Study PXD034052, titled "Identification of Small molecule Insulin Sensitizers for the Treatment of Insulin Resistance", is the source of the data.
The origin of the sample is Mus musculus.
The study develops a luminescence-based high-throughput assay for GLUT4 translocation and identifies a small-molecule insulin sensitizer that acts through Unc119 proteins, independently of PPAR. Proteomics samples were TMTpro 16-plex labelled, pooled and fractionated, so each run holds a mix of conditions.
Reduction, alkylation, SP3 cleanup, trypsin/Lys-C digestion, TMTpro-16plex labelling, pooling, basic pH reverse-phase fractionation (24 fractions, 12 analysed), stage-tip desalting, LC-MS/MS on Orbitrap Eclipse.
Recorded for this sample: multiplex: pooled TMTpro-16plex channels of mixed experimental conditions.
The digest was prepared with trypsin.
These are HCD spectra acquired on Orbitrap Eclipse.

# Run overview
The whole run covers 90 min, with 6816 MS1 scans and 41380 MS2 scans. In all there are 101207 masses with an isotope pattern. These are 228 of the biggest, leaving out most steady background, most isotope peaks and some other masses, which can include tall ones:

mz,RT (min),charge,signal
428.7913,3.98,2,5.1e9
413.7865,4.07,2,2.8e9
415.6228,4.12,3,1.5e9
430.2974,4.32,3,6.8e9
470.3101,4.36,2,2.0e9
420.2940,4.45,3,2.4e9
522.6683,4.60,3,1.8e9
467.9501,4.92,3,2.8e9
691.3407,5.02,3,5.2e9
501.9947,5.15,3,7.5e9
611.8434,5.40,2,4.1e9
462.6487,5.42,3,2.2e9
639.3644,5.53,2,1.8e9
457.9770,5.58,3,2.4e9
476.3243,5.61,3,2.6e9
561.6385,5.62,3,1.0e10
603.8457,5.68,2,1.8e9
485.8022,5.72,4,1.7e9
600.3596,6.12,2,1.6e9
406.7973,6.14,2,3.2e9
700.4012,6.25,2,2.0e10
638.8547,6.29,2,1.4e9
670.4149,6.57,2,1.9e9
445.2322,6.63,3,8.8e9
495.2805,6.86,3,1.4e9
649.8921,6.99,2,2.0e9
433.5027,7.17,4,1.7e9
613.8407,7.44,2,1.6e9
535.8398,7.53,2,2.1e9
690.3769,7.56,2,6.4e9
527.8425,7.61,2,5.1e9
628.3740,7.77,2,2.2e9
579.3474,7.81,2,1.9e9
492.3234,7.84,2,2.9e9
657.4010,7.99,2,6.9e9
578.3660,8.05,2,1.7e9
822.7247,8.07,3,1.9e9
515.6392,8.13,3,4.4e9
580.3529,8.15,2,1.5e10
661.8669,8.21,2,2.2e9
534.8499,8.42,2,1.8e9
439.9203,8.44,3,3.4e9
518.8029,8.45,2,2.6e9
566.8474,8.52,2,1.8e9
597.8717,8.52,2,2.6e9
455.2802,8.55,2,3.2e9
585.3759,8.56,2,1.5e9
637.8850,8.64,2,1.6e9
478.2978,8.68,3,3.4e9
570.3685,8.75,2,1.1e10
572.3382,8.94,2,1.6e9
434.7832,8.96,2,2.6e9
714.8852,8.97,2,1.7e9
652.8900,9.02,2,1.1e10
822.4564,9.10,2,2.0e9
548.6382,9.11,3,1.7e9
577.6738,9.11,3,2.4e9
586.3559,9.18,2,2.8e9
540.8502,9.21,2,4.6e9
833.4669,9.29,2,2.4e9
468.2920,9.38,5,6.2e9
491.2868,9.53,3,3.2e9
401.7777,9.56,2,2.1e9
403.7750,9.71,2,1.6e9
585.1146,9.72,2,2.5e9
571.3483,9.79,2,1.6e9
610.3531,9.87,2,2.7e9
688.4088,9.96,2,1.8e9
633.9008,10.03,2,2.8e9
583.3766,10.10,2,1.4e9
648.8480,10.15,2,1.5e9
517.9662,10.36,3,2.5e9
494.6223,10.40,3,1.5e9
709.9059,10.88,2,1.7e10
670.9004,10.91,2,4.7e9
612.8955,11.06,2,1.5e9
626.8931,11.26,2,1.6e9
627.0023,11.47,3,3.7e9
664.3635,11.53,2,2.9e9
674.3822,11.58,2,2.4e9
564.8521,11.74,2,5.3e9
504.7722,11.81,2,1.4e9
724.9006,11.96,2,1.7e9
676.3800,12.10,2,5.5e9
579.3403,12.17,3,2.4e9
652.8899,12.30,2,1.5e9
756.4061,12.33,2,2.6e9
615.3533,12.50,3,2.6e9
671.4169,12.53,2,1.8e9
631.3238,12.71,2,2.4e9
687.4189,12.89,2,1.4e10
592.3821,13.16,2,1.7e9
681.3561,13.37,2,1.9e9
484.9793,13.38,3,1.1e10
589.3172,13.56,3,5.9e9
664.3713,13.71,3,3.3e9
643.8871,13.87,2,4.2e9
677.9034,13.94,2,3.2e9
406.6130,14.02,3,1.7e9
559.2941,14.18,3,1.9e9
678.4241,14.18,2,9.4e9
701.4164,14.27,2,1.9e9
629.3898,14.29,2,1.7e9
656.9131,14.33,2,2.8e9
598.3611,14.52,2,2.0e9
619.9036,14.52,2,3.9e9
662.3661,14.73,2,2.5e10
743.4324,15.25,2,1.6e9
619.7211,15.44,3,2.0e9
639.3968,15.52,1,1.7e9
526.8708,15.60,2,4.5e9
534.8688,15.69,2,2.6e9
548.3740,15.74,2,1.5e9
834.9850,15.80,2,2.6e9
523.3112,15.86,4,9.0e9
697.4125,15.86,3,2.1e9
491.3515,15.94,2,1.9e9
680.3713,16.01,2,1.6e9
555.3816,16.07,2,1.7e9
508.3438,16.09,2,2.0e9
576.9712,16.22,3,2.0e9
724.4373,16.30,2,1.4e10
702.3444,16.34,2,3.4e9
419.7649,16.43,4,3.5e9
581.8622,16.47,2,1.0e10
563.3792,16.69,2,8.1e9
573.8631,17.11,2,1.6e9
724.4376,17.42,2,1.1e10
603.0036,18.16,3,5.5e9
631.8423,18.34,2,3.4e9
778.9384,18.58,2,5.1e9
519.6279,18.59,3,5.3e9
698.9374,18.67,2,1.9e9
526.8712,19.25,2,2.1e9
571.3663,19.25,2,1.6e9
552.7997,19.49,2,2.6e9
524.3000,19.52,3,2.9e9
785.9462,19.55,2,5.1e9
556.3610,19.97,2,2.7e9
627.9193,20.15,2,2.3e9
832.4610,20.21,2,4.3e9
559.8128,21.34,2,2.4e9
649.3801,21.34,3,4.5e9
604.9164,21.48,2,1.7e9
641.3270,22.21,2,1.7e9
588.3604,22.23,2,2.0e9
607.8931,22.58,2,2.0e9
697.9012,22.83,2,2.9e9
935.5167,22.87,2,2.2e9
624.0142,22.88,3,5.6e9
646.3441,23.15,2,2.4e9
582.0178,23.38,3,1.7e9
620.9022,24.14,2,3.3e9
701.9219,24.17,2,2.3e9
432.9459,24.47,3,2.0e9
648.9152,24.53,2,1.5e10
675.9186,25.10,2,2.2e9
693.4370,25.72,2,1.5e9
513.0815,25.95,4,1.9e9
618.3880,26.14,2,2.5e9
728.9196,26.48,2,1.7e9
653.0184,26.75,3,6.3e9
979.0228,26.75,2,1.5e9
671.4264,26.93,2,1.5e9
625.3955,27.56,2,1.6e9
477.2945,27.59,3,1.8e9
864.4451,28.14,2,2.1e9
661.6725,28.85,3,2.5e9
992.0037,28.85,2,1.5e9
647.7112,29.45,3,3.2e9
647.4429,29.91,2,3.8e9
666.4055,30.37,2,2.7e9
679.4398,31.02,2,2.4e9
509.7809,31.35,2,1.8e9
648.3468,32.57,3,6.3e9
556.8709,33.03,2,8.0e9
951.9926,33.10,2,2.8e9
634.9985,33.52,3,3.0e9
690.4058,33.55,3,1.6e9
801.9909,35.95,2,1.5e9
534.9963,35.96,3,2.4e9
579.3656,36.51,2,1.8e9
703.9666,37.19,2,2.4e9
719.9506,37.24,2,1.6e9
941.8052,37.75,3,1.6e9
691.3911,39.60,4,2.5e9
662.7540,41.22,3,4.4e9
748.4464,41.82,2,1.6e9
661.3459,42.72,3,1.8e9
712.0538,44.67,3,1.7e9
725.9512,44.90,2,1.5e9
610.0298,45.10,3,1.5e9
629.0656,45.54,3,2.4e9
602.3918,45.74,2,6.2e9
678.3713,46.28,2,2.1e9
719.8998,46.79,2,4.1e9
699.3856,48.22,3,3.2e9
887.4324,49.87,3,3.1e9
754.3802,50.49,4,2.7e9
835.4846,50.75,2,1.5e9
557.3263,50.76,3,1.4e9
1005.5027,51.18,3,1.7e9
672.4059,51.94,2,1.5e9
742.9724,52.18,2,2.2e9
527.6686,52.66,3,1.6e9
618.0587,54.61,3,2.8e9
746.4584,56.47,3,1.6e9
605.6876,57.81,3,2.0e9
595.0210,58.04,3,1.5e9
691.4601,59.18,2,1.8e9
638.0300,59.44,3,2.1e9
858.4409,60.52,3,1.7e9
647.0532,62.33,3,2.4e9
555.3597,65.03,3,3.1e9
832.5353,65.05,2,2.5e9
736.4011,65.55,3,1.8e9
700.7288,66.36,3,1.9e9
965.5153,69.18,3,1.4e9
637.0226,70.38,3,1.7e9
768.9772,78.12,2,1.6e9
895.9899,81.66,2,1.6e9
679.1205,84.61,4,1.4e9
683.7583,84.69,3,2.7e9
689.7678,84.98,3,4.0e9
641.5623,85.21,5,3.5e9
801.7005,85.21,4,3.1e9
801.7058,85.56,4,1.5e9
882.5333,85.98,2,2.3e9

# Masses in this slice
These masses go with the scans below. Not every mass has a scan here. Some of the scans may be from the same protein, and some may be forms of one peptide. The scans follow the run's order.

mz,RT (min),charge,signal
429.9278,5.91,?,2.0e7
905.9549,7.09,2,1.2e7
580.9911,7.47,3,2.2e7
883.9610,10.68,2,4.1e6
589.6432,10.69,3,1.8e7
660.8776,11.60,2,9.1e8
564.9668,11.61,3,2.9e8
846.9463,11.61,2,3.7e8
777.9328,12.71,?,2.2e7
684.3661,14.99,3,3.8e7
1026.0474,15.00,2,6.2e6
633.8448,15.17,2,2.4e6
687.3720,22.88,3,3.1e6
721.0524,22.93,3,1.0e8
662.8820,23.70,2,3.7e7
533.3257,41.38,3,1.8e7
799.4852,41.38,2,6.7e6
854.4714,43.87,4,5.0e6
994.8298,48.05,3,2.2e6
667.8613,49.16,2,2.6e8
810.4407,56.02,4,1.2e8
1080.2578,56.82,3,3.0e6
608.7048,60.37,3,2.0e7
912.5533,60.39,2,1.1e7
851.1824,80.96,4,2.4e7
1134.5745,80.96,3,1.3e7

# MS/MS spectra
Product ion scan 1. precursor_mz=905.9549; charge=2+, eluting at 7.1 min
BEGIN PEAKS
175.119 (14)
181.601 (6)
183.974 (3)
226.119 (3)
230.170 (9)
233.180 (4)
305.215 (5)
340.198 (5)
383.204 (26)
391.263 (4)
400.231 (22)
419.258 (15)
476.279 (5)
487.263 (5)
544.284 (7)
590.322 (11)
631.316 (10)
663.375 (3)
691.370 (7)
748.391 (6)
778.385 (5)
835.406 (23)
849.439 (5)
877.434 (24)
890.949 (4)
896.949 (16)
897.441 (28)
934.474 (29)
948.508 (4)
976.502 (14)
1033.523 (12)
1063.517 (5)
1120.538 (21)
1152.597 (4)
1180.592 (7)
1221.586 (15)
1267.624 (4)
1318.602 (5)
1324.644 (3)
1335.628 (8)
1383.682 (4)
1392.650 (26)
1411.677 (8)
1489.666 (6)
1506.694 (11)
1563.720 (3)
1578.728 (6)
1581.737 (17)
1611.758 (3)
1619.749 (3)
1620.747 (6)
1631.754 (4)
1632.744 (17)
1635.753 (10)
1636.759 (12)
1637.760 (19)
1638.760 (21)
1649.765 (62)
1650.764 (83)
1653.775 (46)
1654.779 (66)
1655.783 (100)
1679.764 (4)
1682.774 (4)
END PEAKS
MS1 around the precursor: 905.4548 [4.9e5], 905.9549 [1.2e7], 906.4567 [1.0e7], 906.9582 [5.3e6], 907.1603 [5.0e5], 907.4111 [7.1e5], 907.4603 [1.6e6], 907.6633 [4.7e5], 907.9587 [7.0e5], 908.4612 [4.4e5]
Peak identities: 175.12 y1, 400.23 y4, 487.26 y5, 544.28 y6, 631.32 y7, 778.39 y8, 835.41 y9, 934.47 y10, 1063.52 y11, 1120.54 y12, 1221.59 y13, 1335.63 y14, 1392.65 y15, 419.26 b1, 476.28 b2, 590.32 b3, 691.37 b4, 748.39 b5, 877.43 b6, 976.50 b7, 1033.52 b8, 1180.59 b9, 1267.62 b10, 1324.64 b11, 1411.68 b12, 383.20 y4-NH3, 1318.60 y14-NH3, 1619.75 b15-NH3, 391.26 a1, 663.38 a4, 849.44 a6, 948.51 a7, 1152.60 a9, 1383.68 a12, 896.95 precursor-H2O(2+), 897.44 precursor-NH3(2+), 226.12 int. PGA, 305.22 tag ion, 1620.75 b15-NH3 M+1
Shortlist: {"(+304.21)-NGNTGEVGFSGSPGAR": "99%"}

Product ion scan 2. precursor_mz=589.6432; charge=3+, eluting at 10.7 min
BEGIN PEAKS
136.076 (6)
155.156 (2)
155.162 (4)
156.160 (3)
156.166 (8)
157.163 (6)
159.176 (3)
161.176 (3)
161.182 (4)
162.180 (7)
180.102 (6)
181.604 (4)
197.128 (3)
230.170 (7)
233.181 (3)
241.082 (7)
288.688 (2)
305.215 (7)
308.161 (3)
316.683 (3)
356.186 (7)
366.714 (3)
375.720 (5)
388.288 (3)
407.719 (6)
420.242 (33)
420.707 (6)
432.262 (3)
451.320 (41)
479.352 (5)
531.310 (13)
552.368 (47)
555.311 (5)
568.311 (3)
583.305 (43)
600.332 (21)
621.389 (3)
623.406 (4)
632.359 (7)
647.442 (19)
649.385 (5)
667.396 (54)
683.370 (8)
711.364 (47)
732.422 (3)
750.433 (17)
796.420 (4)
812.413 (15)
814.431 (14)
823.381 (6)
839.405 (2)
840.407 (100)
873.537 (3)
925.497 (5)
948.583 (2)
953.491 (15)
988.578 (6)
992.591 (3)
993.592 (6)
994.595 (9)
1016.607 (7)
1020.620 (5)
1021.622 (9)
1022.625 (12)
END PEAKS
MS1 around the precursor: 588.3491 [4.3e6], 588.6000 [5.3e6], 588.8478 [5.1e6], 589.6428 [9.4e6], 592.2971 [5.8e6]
Peak identities: 451.32 y1, 552.37 y2, 667.40 y3, 814.43 y4, 407.72 y4(2+), 420.24 b1, 583.31 b2, 711.36 b3, 840.41 b4, 953.49 b5, 649.39 y3-H2O, 750.43 y4-CH4SO, 796.42 y4-H2O, 375.72 y4-CH4SO(2+), 823.38 b4-NH3, 555.31 a2, 683.37 a3, 812.41 a4, 925.50 a5, 568.31 precursor-CH4SO(3+), 136.08 Y immonium, 305.22 tag ion
Shortlist: {"(+304.21)-DYQELM(+15.99)N(+0.98)TK(+304.21)": "99%"}

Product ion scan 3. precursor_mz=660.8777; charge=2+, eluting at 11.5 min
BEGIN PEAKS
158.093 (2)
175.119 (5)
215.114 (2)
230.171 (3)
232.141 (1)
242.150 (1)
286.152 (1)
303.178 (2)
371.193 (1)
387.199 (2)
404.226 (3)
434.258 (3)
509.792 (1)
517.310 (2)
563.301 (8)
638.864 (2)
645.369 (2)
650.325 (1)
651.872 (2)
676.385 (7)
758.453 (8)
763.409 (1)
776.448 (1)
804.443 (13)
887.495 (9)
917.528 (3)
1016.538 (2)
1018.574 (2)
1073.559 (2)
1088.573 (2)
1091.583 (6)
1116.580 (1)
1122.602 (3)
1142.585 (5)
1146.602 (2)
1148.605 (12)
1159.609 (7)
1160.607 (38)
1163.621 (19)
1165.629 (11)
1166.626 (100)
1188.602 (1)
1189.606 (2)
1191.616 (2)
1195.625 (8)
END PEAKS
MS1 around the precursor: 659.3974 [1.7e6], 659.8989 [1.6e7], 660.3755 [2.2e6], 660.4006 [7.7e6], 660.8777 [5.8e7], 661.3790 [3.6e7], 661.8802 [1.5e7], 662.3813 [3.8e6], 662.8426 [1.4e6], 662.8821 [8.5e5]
Peak identities: 175.12 y1, 232.14 y2, 303.18 y3, 404.23 y4, 517.31 y5, 645.37 y6, 758.45 y7, 887.50 y8, 434.26 b1, 563.30 b2, 676.39 b3, 804.44 b4, 917.53 b5, 1018.57 b6, 158.09 y1-NH3, 215.11 y2-NH3, 286.15 y3-NH3, 387.20 y4-NH3, 776.45 a4, 651.87 precursor-H2O(2+), 371.19 int. ELQ
Shortlist: {"(+304.21)-EELQITAGR": "99%"}

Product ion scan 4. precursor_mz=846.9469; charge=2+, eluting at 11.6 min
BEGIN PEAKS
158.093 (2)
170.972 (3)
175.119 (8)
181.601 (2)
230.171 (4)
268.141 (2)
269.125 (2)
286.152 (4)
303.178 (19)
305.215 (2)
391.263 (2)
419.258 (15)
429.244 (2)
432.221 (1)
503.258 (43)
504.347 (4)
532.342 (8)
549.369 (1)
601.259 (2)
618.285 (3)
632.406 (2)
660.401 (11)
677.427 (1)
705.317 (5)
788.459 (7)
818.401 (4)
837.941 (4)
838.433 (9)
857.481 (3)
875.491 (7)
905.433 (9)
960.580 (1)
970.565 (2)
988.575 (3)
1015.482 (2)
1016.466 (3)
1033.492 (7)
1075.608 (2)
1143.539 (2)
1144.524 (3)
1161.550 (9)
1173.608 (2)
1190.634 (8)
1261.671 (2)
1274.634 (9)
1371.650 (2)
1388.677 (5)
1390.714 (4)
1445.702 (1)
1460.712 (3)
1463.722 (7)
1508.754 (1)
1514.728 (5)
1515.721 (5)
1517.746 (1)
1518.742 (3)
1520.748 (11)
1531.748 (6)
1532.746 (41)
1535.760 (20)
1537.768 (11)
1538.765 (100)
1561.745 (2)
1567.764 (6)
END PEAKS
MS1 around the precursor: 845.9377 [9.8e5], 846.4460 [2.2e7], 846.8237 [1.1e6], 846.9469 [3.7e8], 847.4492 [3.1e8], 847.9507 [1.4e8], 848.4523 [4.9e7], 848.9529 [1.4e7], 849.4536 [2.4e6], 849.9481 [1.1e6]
Peak identities: 175.12 y1, 303.18 y2, 432.22 y3, 503.26 y4, 618.29 y5, 705.32 y6, 818.40 y7, 905.43 y8, 1033.49 y9, 1161.55 y10, 1274.63 y11, 419.26 b1, 532.34 b2, 660.40 b3, 788.46 b4, 875.49 b5, 988.58 b6, 1075.61 b7, 1190.63 b8, 1261.67 b9, 1390.71 b10, 158.09 y1-NH3, 286.15 y2-NH3, 601.26 y5-NH3, 1015.48 y9-H2O, 1016.47 y9-NH3, 1143.54 y10-H2O, 1144.52 y10-NH3, 857.48 b5-H2O, 970.57 b6-H2O, 1173.61 b8-NH3, 391.26 a1, 504.35 a2, 632.41 a3, 960.58 a6, 837.94 precursor-H2O(2+), 838.43 precursor-NH3(2+), 305.22 tag ion
Shortlist: {"(+304.21)-NLQQSISDAEQR": "99%"}

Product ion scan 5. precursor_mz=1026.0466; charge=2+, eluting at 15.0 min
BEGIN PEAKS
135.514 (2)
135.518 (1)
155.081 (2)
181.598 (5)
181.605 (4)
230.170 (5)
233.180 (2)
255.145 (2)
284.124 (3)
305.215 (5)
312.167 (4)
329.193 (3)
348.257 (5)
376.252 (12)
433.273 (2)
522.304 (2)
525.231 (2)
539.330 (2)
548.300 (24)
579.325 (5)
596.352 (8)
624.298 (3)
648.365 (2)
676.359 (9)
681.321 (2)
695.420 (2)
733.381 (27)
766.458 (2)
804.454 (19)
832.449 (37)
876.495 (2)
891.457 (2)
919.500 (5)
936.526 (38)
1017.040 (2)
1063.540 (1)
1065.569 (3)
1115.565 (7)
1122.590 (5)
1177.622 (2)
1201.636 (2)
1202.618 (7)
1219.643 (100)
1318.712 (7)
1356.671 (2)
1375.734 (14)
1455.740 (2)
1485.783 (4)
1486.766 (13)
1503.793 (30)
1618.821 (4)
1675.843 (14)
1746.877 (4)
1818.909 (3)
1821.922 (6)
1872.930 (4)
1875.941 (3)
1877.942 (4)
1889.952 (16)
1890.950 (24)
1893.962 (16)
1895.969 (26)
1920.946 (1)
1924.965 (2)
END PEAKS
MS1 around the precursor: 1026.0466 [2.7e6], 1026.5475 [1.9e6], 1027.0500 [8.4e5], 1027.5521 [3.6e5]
Peak identities: 329.19 y3, 539.33 y5, 596.35 y6, 695.42 y7, 766.46 y8, 936.53 y10, 1065.57 y11, 1122.59 y12, 1219.64 y13, 1318.71 y14, 1375.73 y15, 1503.79 y16, 1618.82 y17, 1675.84 y18, 376.25 b1, 433.27 b2, 548.30 b3, 676.36 b4, 733.38 b5, 832.45 b6, 1115.57 b9, 1356.67 b12, 1455.74 b13, 255.15 y2-NH3, 312.17 y3-NH3, 522.30 y5-NH3, 579.33 y6-NH3, 919.50 y10-NH3, 1201.64 y13-H2O, 1202.62 y13-NH3, 1485.78 y16-H2O, 1486.77 y16-NH3, 348.26 a1, 648.37 a4, 804.45 a6, 1017.04 precursor-H2O(2+), 155.08 int. PG, 284.12 int. PGE, 525.23 int. PGEP(+15.99)GA, 305.22 tag ion
Shortlist: {"(+304.21)-AGDQGVPGEP(+15.99)GAVGPLGPR": "75%"}

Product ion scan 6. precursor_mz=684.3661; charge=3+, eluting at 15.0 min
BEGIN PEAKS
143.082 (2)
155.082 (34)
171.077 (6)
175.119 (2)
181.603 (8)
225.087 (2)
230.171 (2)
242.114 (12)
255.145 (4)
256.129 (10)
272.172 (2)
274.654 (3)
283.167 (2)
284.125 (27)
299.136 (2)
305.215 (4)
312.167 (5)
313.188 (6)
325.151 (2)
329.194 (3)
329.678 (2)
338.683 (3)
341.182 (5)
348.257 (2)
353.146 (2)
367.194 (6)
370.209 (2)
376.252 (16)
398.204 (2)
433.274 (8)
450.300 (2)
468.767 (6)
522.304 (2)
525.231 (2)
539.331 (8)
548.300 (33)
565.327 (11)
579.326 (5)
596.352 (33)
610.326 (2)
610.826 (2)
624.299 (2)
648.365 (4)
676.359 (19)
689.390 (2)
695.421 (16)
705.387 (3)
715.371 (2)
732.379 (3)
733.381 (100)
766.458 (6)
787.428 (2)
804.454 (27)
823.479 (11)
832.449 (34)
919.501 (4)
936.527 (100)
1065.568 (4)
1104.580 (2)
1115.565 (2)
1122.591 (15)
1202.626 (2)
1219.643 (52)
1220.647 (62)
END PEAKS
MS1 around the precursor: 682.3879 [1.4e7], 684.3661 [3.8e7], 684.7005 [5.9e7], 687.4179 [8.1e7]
Peak identities: 175.12 y1, 272.17 y2, 329.19 y3, 539.33 y5, 596.35 y6, 695.42 y7, 766.46 y8, 823.48 y9, 936.53 y10, 468.77 y10(2+), 1065.57 y11, 1122.59 y12, 1219.64 y13, 610.33 y13(2+), 376.25 b1, 433.27 b2, 548.30 b3, 676.36 b4, 733.38 b5, 832.45 b6, 1115.57 b9, 255.15 y2-NH3, 312.17 y3-NH3, 522.30 y5-NH3, 579.33 y6-NH3, 919.50 y10-NH3, 1104.58 y12-H2O, 1202.63 y13-NH3, 715.37 b5-H2O, 348.26 a1, 648.37 a4, 705.39 a5, 804.45 a6, 143.08 int. P(+15.99)G-CO, 155.08 int. PG, 171.08 int. P(+15.99)G, 242.11 int. P(+15.99)GA, 284.13 int. PGE, 341.18 int. P(+15.99)GAV, 398.20 int. P(+15.99)GAVG, 525.23 int. PGEP(+15.99)GA, 305.22 tag ion, 610.83 y13(2+) M+1, 1220.65 y13 M+1
Shortlist: {"(+304.21)-AGDQGVPGEP(+15.99)GAVGPLGPR": "90%"}

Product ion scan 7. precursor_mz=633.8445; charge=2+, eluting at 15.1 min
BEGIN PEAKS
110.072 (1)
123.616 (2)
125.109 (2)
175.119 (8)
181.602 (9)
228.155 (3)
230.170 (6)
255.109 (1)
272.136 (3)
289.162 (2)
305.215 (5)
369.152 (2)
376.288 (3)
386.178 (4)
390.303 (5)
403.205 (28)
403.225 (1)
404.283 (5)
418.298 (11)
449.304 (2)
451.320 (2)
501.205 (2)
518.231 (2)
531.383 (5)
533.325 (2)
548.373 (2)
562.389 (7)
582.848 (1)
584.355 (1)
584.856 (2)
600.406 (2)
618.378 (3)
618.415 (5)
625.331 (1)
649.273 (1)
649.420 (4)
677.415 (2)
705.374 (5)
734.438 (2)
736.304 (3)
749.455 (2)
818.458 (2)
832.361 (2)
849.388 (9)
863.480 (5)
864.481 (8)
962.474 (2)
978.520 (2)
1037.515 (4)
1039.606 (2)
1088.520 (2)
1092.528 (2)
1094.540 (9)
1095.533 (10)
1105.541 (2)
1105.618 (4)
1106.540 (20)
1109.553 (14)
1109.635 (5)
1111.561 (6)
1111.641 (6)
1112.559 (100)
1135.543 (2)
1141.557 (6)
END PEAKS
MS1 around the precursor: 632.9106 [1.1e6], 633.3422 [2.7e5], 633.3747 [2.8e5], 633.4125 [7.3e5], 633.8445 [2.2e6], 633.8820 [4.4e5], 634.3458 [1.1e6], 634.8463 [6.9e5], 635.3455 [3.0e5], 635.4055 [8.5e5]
Peak identities: 175.12 y1, 289.16 y2, 403.21 y3, 518.23 y4, 649.27 y5, 736.30 y6, 849.39 y7, 418.30 b1, 531.38 b2, 618.42 b3, 749.46 b4, 864.48 b5, 978.52 b6, 272.14 y2-NH3, 386.18 y3-NH3, 501.21 y4-NH3, 832.36 y7-NH3, 600.41 b3-H2O, 390.30 a1, 625.33 precursor-NH3(2+), 305.22 tag ion
Shortlist: {"(+304.21)-ILSMDNNR": "99%"}

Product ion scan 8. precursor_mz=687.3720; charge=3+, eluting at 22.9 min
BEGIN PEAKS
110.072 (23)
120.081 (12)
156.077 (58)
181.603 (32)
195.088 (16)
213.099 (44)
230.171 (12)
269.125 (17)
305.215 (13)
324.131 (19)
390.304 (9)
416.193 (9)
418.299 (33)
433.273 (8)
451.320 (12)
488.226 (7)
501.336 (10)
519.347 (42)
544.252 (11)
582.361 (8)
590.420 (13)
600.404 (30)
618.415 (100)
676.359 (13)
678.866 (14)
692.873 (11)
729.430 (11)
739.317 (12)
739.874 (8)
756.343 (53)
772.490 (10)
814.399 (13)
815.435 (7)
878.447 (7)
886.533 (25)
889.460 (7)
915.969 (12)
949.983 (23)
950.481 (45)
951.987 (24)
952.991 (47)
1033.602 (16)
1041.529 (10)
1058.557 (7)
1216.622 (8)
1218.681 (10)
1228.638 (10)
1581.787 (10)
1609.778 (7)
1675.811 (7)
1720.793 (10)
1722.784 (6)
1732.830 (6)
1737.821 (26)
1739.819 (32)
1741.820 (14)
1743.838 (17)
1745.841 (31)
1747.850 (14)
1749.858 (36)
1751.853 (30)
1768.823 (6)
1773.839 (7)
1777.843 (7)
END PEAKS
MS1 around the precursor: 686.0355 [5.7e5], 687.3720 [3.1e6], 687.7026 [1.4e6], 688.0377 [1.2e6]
Peak identities: 451.32 y1, 582.36 y2, 729.43 y3, 889.46 y4, 1228.64 y7, 692.87 y8(2+), 433.27 b1, 676.36 b3, 1058.56 b6, 739.87 b9(2+), 1609.78 b10, 815.44 b4-NH3, 1041.53 b6-NH3, 1581.79 a10, 120.08 F immonium, 305.22 tag ion
Shortlist: {"(+304.21)-QQDRPEIC(+57.02)FMK(+304.21)": "90%"}

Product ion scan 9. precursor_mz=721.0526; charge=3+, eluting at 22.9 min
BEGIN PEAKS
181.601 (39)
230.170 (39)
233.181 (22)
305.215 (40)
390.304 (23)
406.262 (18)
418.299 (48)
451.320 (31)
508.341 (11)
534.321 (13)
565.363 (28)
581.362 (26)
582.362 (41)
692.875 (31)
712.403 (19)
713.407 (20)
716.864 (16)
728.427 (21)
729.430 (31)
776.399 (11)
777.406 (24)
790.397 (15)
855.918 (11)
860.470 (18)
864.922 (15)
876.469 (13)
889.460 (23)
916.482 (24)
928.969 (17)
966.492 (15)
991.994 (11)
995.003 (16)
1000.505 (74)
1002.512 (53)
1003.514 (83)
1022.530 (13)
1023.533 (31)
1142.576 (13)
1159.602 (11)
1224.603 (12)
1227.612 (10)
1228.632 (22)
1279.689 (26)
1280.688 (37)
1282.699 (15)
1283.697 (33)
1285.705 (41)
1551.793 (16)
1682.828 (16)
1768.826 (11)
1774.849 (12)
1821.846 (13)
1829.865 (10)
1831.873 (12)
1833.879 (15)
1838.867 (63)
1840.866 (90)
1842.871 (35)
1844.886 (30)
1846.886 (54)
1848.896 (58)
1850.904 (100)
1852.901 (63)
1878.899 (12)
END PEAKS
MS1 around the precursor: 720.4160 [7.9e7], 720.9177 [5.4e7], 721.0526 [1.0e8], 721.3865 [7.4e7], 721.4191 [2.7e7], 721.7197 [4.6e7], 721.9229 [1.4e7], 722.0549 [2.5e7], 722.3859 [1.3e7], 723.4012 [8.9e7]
Against scan 8, the neutral mass is about 101.04 Da heavier. The peaks in common include scan 8's y1, y2, y3, y4, y7 and y8(2+). Moved by the same mass, divided by the ion's charge: scan 8's b1 to 534.32 (b2 here), b3 to 777.41 (b4 here), b6 to 1159.60 (b7 here), b9(2+) to 790.40 (b10(2+) here).
Peak identities: 451.32 y1, 582.36 y2, 729.43 y3, 889.46 y4, 1228.63 y7, 692.88 y8(2+), 406.26 b1, 534.32 b2, 777.41 b4, 1159.60 b7, 716.86 b9(2+), 790.40 b10(2+), 855.92 b11(2+), 712.40 y3-NH3, 916.48 b5-NH3, 1142.58 b7-NH3, 305.22 tag ion
Shortlist: {"(+304.21)-TQQDRPEIC(+57.02)FMK(+304.21)": "99%"}

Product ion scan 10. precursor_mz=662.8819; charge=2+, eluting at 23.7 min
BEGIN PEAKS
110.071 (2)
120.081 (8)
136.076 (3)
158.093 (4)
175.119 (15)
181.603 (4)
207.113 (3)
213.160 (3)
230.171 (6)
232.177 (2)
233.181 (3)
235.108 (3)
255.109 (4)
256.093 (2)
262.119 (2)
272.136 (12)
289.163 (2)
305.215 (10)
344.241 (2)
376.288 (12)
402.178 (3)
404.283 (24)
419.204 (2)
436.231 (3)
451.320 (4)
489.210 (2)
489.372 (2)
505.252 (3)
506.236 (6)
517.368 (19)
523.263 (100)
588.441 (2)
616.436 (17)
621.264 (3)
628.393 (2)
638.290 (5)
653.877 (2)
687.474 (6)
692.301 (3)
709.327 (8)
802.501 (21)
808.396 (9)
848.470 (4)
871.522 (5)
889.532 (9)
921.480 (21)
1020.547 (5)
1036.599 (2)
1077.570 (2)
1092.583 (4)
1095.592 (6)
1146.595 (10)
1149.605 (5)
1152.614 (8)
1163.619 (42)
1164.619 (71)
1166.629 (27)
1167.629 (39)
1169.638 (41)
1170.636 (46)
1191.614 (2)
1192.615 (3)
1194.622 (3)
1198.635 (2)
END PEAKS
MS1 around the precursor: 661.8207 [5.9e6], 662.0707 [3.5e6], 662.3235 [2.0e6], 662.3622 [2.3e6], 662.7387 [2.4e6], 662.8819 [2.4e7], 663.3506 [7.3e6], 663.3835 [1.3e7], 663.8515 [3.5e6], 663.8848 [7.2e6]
Peak identities: 175.12 y1, 289.16 y2, 436.23 y3, 523.26 y4, 638.29 y5, 709.33 y6, 808.40 y7, 921.48 y8, 404.28 b1, 517.37 b2, 616.44 b3, 687.47 b4, 802.50 b5, 889.53 b6, 1036.60 b7, 158.09 y1-NH3, 272.14 y2-NH3, 419.20 y3-NH3, 505.25 y4-H2O, 506.24 y4-NH3, 621.26 y5-NH3, 692.30 y6-NH3, 871.52 b6-H2O, 376.29 a1, 489.37 a2, 588.44 a3, 653.88 precursor-H2O(2+), 207.11 int. SF-CO, 213.16 int. LV, 235.11 int. SF, 262.12 int. FN, 120.08 F immonium, 305.22 tag ion
Shortlist: {"(+304.21)-VLVADSFNR": "99%"}

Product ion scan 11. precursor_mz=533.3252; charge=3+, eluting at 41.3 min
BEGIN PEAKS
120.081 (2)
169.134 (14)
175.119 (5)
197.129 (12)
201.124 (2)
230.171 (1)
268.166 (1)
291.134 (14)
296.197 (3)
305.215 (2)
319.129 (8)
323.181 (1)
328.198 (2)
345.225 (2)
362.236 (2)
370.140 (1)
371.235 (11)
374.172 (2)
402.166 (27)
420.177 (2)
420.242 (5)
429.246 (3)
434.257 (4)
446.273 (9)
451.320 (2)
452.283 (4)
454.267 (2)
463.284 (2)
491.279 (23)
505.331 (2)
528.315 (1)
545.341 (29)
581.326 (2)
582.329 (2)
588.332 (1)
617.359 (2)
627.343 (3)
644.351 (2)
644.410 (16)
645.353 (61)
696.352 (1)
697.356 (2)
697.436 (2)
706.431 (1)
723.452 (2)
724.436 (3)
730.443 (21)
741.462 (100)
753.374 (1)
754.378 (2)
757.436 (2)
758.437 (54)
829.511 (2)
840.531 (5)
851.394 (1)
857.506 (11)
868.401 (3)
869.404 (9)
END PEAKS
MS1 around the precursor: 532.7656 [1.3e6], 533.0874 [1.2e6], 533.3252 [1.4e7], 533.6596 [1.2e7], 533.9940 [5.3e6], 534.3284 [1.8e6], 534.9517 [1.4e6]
Peak identities: 175.12 y1, 345.23 y3, 446.27 y4, 545.34 y5, 644.41 y6, 741.46 y7, 371.24 y7(2+), 840.53 y8, 362.24 b1, 491.28 b2, 588.33 b3, 645.35 b4, 758.44 b5, 857.51 b6, 328.20 y3-NH3, 429.25 y4-NH3, 528.32 y5-NH3, 723.45 y7-H2O, 724.44 y7-NH3, 627.34 b4-H2O, 463.28 a2, 617.36 a4, 730.44 a5, 829.51 a6, 169.13 int. VP-CO, 197.13 int. VP, 201.12 int. VT, 268.17 int. PGL, 296.20 int. VPV, 454.27 int. PVVTG, 305.22 tag ion
Shortlist: {"(+304.21)-GEPGLVPVVTGIR": "99%"}

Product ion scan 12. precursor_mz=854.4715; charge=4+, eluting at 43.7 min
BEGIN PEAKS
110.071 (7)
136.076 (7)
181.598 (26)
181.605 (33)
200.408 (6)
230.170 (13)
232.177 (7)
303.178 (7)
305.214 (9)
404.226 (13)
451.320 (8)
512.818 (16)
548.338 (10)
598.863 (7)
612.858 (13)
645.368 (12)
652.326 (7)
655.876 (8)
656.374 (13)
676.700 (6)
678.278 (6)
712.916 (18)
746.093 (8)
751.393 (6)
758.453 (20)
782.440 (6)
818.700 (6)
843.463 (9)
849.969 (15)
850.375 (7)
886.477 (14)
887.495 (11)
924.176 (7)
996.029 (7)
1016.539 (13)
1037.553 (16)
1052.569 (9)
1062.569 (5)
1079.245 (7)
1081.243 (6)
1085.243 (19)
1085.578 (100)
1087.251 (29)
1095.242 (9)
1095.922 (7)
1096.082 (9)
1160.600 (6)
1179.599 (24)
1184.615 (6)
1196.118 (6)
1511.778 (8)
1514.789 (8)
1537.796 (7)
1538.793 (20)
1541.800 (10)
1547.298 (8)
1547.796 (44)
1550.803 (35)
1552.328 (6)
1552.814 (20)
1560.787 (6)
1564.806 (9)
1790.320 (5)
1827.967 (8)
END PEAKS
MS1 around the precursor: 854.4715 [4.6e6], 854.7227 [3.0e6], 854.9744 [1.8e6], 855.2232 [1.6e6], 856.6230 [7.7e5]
Relative to scan 3, the neutral mass is about 2094.12 Da heavier. Shared peaks include that scan's y3, y4, y6, y7 and y8.
Peak identities: 303.18 y3, 404.23 y4, 645.37 y6, 758.45 y7, 887.50 y8, 1016.54 y9, 1179.60 y10, 849.97 y12(2+), 1827.97 y13, 996.03 y14(2+), 1052.57 y15(2+), 1096.08 y16(2+), 1160.60 y17(2+), 1196.12 y18(2+), 512.82 b4(2+), 548.34 b5(2+), 612.86 b6(2+), 656.37 b7(2+), 712.92 b8(2+), 746.09 b12(3+), 843.46 b14(3+), 886.48 b15(3+), 924.18 b16(3+), 136.08 Y immonium, 305.21 tag ion
Shortlist: {"(+304.21)-SK(+304.21)AEAESLYQ(+0.98)SK(+304.21)YEELQITAGR": "98%"}

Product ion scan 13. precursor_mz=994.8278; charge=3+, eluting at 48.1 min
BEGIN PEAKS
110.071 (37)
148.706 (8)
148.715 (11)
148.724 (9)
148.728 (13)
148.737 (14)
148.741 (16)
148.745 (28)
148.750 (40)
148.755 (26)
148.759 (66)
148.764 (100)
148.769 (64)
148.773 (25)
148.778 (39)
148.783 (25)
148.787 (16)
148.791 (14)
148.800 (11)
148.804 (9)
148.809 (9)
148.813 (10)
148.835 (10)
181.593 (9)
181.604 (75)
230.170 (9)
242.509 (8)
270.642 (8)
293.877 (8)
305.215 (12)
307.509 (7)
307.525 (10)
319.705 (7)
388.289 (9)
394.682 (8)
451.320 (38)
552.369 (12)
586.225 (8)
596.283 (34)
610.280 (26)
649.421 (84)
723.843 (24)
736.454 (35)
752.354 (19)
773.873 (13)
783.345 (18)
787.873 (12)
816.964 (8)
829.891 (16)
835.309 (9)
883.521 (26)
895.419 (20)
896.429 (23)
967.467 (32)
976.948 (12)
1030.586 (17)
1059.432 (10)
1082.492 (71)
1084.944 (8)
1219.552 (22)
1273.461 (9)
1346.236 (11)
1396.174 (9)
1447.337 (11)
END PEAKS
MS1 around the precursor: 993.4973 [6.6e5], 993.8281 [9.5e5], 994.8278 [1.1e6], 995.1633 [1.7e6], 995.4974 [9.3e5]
Peak identities: 451.32 y1, 552.37 y2, 649.42 y3, 736.45 y4, 883.52 y5, 1030.59 y6, 783.35 b4, 896.43 b5, 967.47 b6, 1082.49 b7, 1219.55 b8, 610.28 b8(2+), 723.84 b10(2+), 752.35 b11(2+), 787.87 b12(2+), 895.42 b14(2+), 976.95 b15(2+), 829.89 b13-NH3(2+), 110.07 H immonium, 305.22 tag ion
Shortlist: {"(+304.21)-GC(+57.02)C(+57.02)TIADHINGATNYFFSPTK(+304.21)": "99%"}

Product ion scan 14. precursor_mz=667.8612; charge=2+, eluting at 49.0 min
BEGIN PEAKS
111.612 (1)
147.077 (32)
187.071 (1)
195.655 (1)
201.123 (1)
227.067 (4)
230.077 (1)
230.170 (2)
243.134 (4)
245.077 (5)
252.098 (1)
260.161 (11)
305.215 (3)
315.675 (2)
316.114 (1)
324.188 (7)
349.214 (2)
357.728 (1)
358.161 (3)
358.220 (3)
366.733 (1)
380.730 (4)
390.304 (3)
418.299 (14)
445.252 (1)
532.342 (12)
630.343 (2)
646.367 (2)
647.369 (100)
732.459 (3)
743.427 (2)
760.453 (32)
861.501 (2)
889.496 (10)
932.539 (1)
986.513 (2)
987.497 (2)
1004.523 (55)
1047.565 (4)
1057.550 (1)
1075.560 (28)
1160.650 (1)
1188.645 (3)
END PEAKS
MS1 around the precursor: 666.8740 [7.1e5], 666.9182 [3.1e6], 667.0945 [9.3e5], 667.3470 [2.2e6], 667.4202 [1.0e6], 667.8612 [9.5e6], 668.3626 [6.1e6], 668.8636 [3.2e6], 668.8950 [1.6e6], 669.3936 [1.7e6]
Peak identities: 147.08 y1, 260.16 y2, 418.30 b1, 532.34 b2, 647.37 b3, 760.45 b4, 889.50 b5, 1004.52 b6, 1075.56 b7, 1188.65 b8, 243.13 y2-NH3, 630.34 b3-NH3, 743.43 b4-NH3, 986.51 b6-H2O, 987.50 b6-NH3, 1057.55 b7-H2O, 390.30 a1, 732.46 a4, 861.50 a5, 1047.57 a7, 1160.65 a8, 187.07 int. DA, 227.07 int. ED-H2O, 230.08 int. ND, 245.08 int. ED, 316.11 int. EDA, 358.16 int. DLE, 305.22 tag ion
Shortlist: {"(+304.21)-LNDLEDALQ": "99%"}

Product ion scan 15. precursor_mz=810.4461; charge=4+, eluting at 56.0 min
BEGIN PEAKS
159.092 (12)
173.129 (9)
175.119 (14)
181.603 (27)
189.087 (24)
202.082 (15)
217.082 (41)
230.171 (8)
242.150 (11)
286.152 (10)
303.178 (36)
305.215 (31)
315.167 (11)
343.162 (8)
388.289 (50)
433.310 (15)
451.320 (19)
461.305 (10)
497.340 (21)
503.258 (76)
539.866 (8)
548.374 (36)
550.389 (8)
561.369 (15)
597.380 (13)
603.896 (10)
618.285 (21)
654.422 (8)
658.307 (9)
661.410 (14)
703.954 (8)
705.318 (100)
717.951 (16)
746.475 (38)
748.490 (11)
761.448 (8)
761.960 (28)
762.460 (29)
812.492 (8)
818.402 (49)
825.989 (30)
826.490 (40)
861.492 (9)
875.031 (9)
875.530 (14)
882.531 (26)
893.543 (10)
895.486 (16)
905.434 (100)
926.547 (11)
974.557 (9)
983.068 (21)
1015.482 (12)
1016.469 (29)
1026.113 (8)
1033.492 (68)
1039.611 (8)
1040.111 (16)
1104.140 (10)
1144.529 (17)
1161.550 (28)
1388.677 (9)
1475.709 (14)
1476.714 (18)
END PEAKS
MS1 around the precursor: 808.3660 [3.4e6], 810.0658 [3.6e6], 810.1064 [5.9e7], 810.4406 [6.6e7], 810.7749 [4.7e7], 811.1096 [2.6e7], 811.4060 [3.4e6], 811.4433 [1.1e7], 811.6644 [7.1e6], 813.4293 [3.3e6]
Compared with scan 4, the neutral mass is about 1545.88 Da heavier. Recurring here: that scan's y2, y4, y5, y6, y7, y8, y9 and y10.
Peak identities: 175.12 y1, 303.18 y2, 503.26 y4, 618.29 y5, 705.32 y6, 818.40 y7, 905.43 y8, 1033.49 y9, 1161.55 y10, 1388.68 y12, 1475.71 y13, 217.08 b2, 658.31 b6, 761.96 b8(2+), 825.99 b9(2+), 882.53 b10(2+), 983.07 b12(2+), 1039.61 b13(2+), 286.15 y2-NH3, 1015.48 y9-H2O, 1016.47 y9-NH3, 1144.53 y10-NH3, 974.56 b12-NH3(2+), 189.09 a2, 202.08 int. SN, 242.15 int. QI, 315.17 int. ISN, 343.16 int. IDN, 561.37 int. K(+304.21)Q, 761.45 int. DNVK(+304.21), 305.22 tag ion, 762.46 b8(2+) M+1, 826.49 b9(2+) M+1, 1040.11 b13(2+) M+1, 1476.71 y13 M+1
Shortlist: {"SEIDNVK(+304.21)K(+304.21)QISNLQQSISDAEQR": "99%"}

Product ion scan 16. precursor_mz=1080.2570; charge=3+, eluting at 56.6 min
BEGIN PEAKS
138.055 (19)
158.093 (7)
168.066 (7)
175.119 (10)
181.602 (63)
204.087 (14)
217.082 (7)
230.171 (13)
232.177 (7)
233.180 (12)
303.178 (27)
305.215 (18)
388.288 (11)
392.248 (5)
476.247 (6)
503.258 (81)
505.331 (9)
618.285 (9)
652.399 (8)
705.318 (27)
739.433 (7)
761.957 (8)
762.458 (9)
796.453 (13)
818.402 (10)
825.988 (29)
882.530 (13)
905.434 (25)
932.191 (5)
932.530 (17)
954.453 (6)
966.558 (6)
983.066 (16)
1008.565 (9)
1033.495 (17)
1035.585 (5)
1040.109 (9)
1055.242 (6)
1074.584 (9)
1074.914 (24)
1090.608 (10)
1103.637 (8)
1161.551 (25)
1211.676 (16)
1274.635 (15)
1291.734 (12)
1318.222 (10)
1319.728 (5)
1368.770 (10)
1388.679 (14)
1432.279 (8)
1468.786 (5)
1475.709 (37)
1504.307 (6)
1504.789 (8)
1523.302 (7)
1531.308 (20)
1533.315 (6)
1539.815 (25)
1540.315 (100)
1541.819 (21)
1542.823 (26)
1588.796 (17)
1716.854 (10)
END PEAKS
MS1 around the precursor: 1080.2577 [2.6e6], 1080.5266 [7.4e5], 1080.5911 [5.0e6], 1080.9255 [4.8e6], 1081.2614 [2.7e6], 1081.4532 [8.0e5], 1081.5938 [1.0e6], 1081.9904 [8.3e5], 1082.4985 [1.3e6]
Same neutral mass as scan 15, at another charge. The peaks in common include that scan's y5, y6, y7, y8, y9, y10, y12 and y13.
Peak identities: 175.12 y1, 303.18 y2, 503.26 y4, 618.29 y5, 705.32 y6, 818.40 y7, 905.43 y8, 1033.50 y9, 1161.55 y10, 1274.64 y11, 1388.68 y12, 1475.71 y13, 1588.80 y14, 1716.85 y15, 217.08 b2, 1090.61 b7, 761.96 b8(2+), 825.99 b9(2+), 882.53 b10(2+), 983.07 b12(2+), 1103.64 b14(2+), 1468.79 b21(2+), 158.09 y1-NH3, 1074.58 precursor-NH3(3+), 305.22 tag ion, 762.46 b8(2+) M+1, 1074.91 precursor-NH3(3+) M+1
Shortlist: {"SEIDNVK(+304.21)K(+304.21)QISNLQQSISDAEQR": "99%"}

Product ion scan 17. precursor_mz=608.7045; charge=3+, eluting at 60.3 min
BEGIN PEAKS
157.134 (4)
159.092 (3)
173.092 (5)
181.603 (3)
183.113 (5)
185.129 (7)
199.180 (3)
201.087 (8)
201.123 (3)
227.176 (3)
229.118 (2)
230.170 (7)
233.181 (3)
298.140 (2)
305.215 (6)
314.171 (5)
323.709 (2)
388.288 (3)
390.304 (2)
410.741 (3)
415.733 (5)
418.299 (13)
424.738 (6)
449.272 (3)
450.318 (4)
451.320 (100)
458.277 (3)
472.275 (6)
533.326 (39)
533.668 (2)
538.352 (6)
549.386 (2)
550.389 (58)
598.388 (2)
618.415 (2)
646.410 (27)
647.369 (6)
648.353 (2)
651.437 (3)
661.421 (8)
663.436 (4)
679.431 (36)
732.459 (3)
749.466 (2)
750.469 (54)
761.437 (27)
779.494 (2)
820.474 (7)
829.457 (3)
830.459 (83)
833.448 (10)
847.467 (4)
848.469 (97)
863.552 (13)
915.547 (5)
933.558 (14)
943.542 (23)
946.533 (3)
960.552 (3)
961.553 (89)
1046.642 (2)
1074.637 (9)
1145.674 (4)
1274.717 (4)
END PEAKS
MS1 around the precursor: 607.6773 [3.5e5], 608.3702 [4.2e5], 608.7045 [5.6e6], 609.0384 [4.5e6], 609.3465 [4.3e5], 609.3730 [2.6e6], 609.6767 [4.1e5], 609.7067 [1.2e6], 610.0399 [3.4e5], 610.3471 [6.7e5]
Peak identities: 451.32 y1, 550.39 y2, 679.43 y3, 750.47 y4, 863.55 y5, 418.30 b1, 533.33 b2, 646.41 b3, 761.44 b4, 848.47 b5, 961.55 b6, 1074.64 b7, 1145.67 b8, 1274.72 b9, 661.42 y3-H2O, 732.46 y4-H2O, 1046.64 y7-NH3, 830.46 b5-H2O, 943.54 b6-H2O, 390.30 a1, 618.42 a3, 820.47 a5, 933.56 a6, 157.13 int. IA-CO, 173.09 int. AE-CO, 183.11 int. SI-H2O, 185.13 int. IA, 199.18 int. II-CO, 201.09 int. AE, 201.12 int. SI, 227.18 int. II, 229.12 int. DL, 314.17 int. IAE, 305.22 tag ion
Shortlist: {"(+304.21)-LDLDSIIAEVK(+304.21)": "99%"}

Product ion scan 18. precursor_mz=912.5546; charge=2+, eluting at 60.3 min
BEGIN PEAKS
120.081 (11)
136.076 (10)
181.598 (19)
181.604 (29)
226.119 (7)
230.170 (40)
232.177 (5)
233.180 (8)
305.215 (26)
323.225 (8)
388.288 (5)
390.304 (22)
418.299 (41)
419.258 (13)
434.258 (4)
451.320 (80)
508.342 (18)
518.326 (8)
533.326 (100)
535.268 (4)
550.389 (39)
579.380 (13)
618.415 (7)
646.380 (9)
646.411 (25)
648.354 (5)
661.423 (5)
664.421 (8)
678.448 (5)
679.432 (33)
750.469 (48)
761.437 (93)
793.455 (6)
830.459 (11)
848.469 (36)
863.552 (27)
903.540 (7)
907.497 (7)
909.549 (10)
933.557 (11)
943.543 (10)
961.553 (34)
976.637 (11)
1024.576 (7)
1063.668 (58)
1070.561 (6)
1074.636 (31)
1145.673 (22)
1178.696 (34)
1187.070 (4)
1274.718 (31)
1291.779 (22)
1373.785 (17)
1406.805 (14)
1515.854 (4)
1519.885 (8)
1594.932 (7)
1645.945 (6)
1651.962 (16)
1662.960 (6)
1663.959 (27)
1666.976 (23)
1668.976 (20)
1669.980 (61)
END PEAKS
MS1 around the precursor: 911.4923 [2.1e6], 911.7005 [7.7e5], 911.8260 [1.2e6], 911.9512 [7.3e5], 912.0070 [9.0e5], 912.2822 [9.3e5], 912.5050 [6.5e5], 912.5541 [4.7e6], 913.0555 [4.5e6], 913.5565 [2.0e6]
The same neutral mass as scan 17, in a different charge state and at about the same time. Shared peaks include scan 17's b7, b8, b9, y1, y2, y3, y4 and y5.
Peak identities: 451.32 y1, 550.39 y2, 679.43 y3, 750.47 y4, 863.55 y5, 976.64 y6, 1063.67 y7, 1178.70 y8, 1291.78 y9, 1406.81 y10, 418.30 b1, 533.33 b2, 646.41 b3, 761.44 b4, 848.47 b5, 961.55 b6, 1074.64 b7, 1145.67 b8, 1274.72 b9, 1373.79 b10, 661.42 y3-H2O, 830.46 b5-H2O, 943.54 b6-H2O, 390.30 a1, 618.42 a3, 933.56 a6, 903.54 precursor-H2O(2+), 305.22 tag ion
Shortlist: {"(+304.21)-LDLDSIIAEVK(+304.21)": "99%"}

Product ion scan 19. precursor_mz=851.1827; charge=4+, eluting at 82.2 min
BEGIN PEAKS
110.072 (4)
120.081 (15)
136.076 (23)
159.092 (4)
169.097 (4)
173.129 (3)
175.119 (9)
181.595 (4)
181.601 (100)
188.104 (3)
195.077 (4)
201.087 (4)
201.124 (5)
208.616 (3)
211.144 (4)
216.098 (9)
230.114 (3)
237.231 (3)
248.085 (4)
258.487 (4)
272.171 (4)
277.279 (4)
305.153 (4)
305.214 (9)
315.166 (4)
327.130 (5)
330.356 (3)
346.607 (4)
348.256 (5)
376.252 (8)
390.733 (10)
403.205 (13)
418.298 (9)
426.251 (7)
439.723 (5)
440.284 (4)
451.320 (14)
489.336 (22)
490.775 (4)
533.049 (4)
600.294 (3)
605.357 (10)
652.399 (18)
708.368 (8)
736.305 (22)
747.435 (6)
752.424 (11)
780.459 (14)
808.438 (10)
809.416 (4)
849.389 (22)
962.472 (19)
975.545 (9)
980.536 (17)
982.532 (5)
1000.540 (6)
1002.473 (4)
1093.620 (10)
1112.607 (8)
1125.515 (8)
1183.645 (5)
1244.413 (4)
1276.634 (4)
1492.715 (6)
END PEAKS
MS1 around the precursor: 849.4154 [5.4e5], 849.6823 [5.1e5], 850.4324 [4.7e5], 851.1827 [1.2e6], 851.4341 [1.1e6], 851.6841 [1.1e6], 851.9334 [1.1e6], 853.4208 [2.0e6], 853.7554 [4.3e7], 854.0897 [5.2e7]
Against scan 7, the neutral mass is about 2135.03 Da heavier. Shared peaks include that scan's y1, y3, y6 and y7.
Peak identities: 175.12 y1, 403.21 y3, 736.31 y6, 849.39 y7, 962.47 y8, 1276.63 y11, 1492.72 y13, 376.25 b1, 489.34 b2, 652.40 b3, 780.46 b4, 980.54 b6, 1093.62 b7, 348.26 a1, 315.17 int. TNV, 440.28 int. NVIL, 136.08 Y immonium, 305.21 tag ion
Shortlist: {"(+304.21)-ALYQAELSQMQTQISETNVILSMDNNR": "99%"}

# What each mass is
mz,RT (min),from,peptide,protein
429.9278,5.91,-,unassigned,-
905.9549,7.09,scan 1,(+304.21)-NGNTGEVGFSGSPGAR,Col5a2
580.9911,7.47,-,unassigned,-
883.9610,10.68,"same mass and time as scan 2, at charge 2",(+304.21)-DYQELM(+15.99)N(+0.98)TK(+304.21),"KRT1 of Homo sapiens (or a close relative), a contaminant"
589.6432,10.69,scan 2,(+304.21)-DYQELM(+15.99)N(+0.98)TK(+304.21),"KRT1 of Homo sapiens (or a close relative), a contaminant"
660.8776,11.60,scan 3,(+304.21)-EELQITAGR,"KRT1 of Homo sapiens (or a close relative), a contaminant"
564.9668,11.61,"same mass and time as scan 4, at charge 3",(+304.21)-NLQQSISDAEQR,"KRT1 of Homo sapiens (or a close relative), a contaminant"
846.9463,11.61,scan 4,(+304.21)-NLQQSISDAEQR,"KRT1 of Homo sapiens (or a close relative), a contaminant"
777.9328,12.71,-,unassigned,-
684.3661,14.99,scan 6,(+304.21)-AGDQGVPGEP(+15.99)GAVGPLGPR,Col5a2
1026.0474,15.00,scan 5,(+304.21)-AGDQGVPGEP(+15.99)GAVGPLGPR (uncertain),"Col5a2, if the peptide is right"
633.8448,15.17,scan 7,(+304.21)-ILSMDNNR,"KRT1 of Homo sapiens (or a close relative), a contaminant"
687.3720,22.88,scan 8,(+304.21)-QQDRPEIC(+57.02)FMK(+304.21),Atp2c1
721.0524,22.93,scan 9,(+304.21)-TQQDRPEIC(+57.02)FMK(+304.21),Atp2c1
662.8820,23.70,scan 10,(+304.21)-VLVADSFNR,Eif2b5
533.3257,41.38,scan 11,(+304.21)-GEPGLVPVVTGIR,Col5a2
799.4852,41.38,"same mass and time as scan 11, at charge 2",(+304.21)-GEPGLVPVVTGIR,Col5a2
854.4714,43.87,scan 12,(+304.21)-SK(+304.21)AEAESLYQ(+0.98)SK(+304.21)YEELQITAGR,"KRT1 of Homo sapiens (or a close relative), a contaminant"
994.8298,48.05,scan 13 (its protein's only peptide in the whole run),(+304.21)-GC(+57.02)C(+57.02)TIADHINGATNYFFSPTK(+304.21),Mb21d2 (rests on one peptide)
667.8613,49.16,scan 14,(+304.21)-LNDLEDALQ,"KRT1 of Homo sapiens (or a close relative), a contaminant"
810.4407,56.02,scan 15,SEIDNVK(+304.21)K(+304.21)QISNLQQSISDAEQR,"KRT1 of Homo sapiens (or a close relative), a contaminant"
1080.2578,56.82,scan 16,SEIDNVK(+304.21)K(+304.21)QISNLQQSISDAEQR,"KRT1 of Homo sapiens (or a close relative), a contaminant"
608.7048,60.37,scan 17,(+304.21)-LDLDSIIAEVK(+304.21),"KRT1 of Homo sapiens (or a close relative), a contaminant"
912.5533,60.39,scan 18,(+304.21)-LDLDSIIAEVK(+304.21),"KRT1 of Homo sapiens (or a close relative), a contaminant"
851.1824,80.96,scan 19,(+304.21)-ALYQAELSQMQTQISETNVILSMDNNR,"KRT1 of Homo sapiens (or a close relative), a contaminant"
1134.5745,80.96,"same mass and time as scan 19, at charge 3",(+304.21)-ALYQAELSQMQTQISETNVILSMDNNR,"KRT1 of Homo sapiens (or a close relative), a contaminant"

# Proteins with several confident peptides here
- Scans 1, 6 and 11: 3 peptides of Collagen alpha-2(V) chain (Col5a2, Q3U962). These scans cover residues 114-126, 270-285 and 690-708 of its 1497 residues. Scan 5 may belong here too.
- Scans 2, 3, 4, 7, 12, 14, 15, 16, 17, 18 and 19: 9 peptides of Keratin, type II cytoskeletal 1 (KRT1, P04264, Homo sapiens), a common contaminant. These scans cover residues 317-343, 345-355, 365-386, 410-432, 444-452 and 464-472 of its 644 residues. 2 of the peptides could also come from a close relative.
- Scans 8 and 9: 2 peptides of Calcium-transporting ATPase type 2C member 1 (Atp2c1, Q80XR2). These scans cover residues 468-479 of its 918 residues.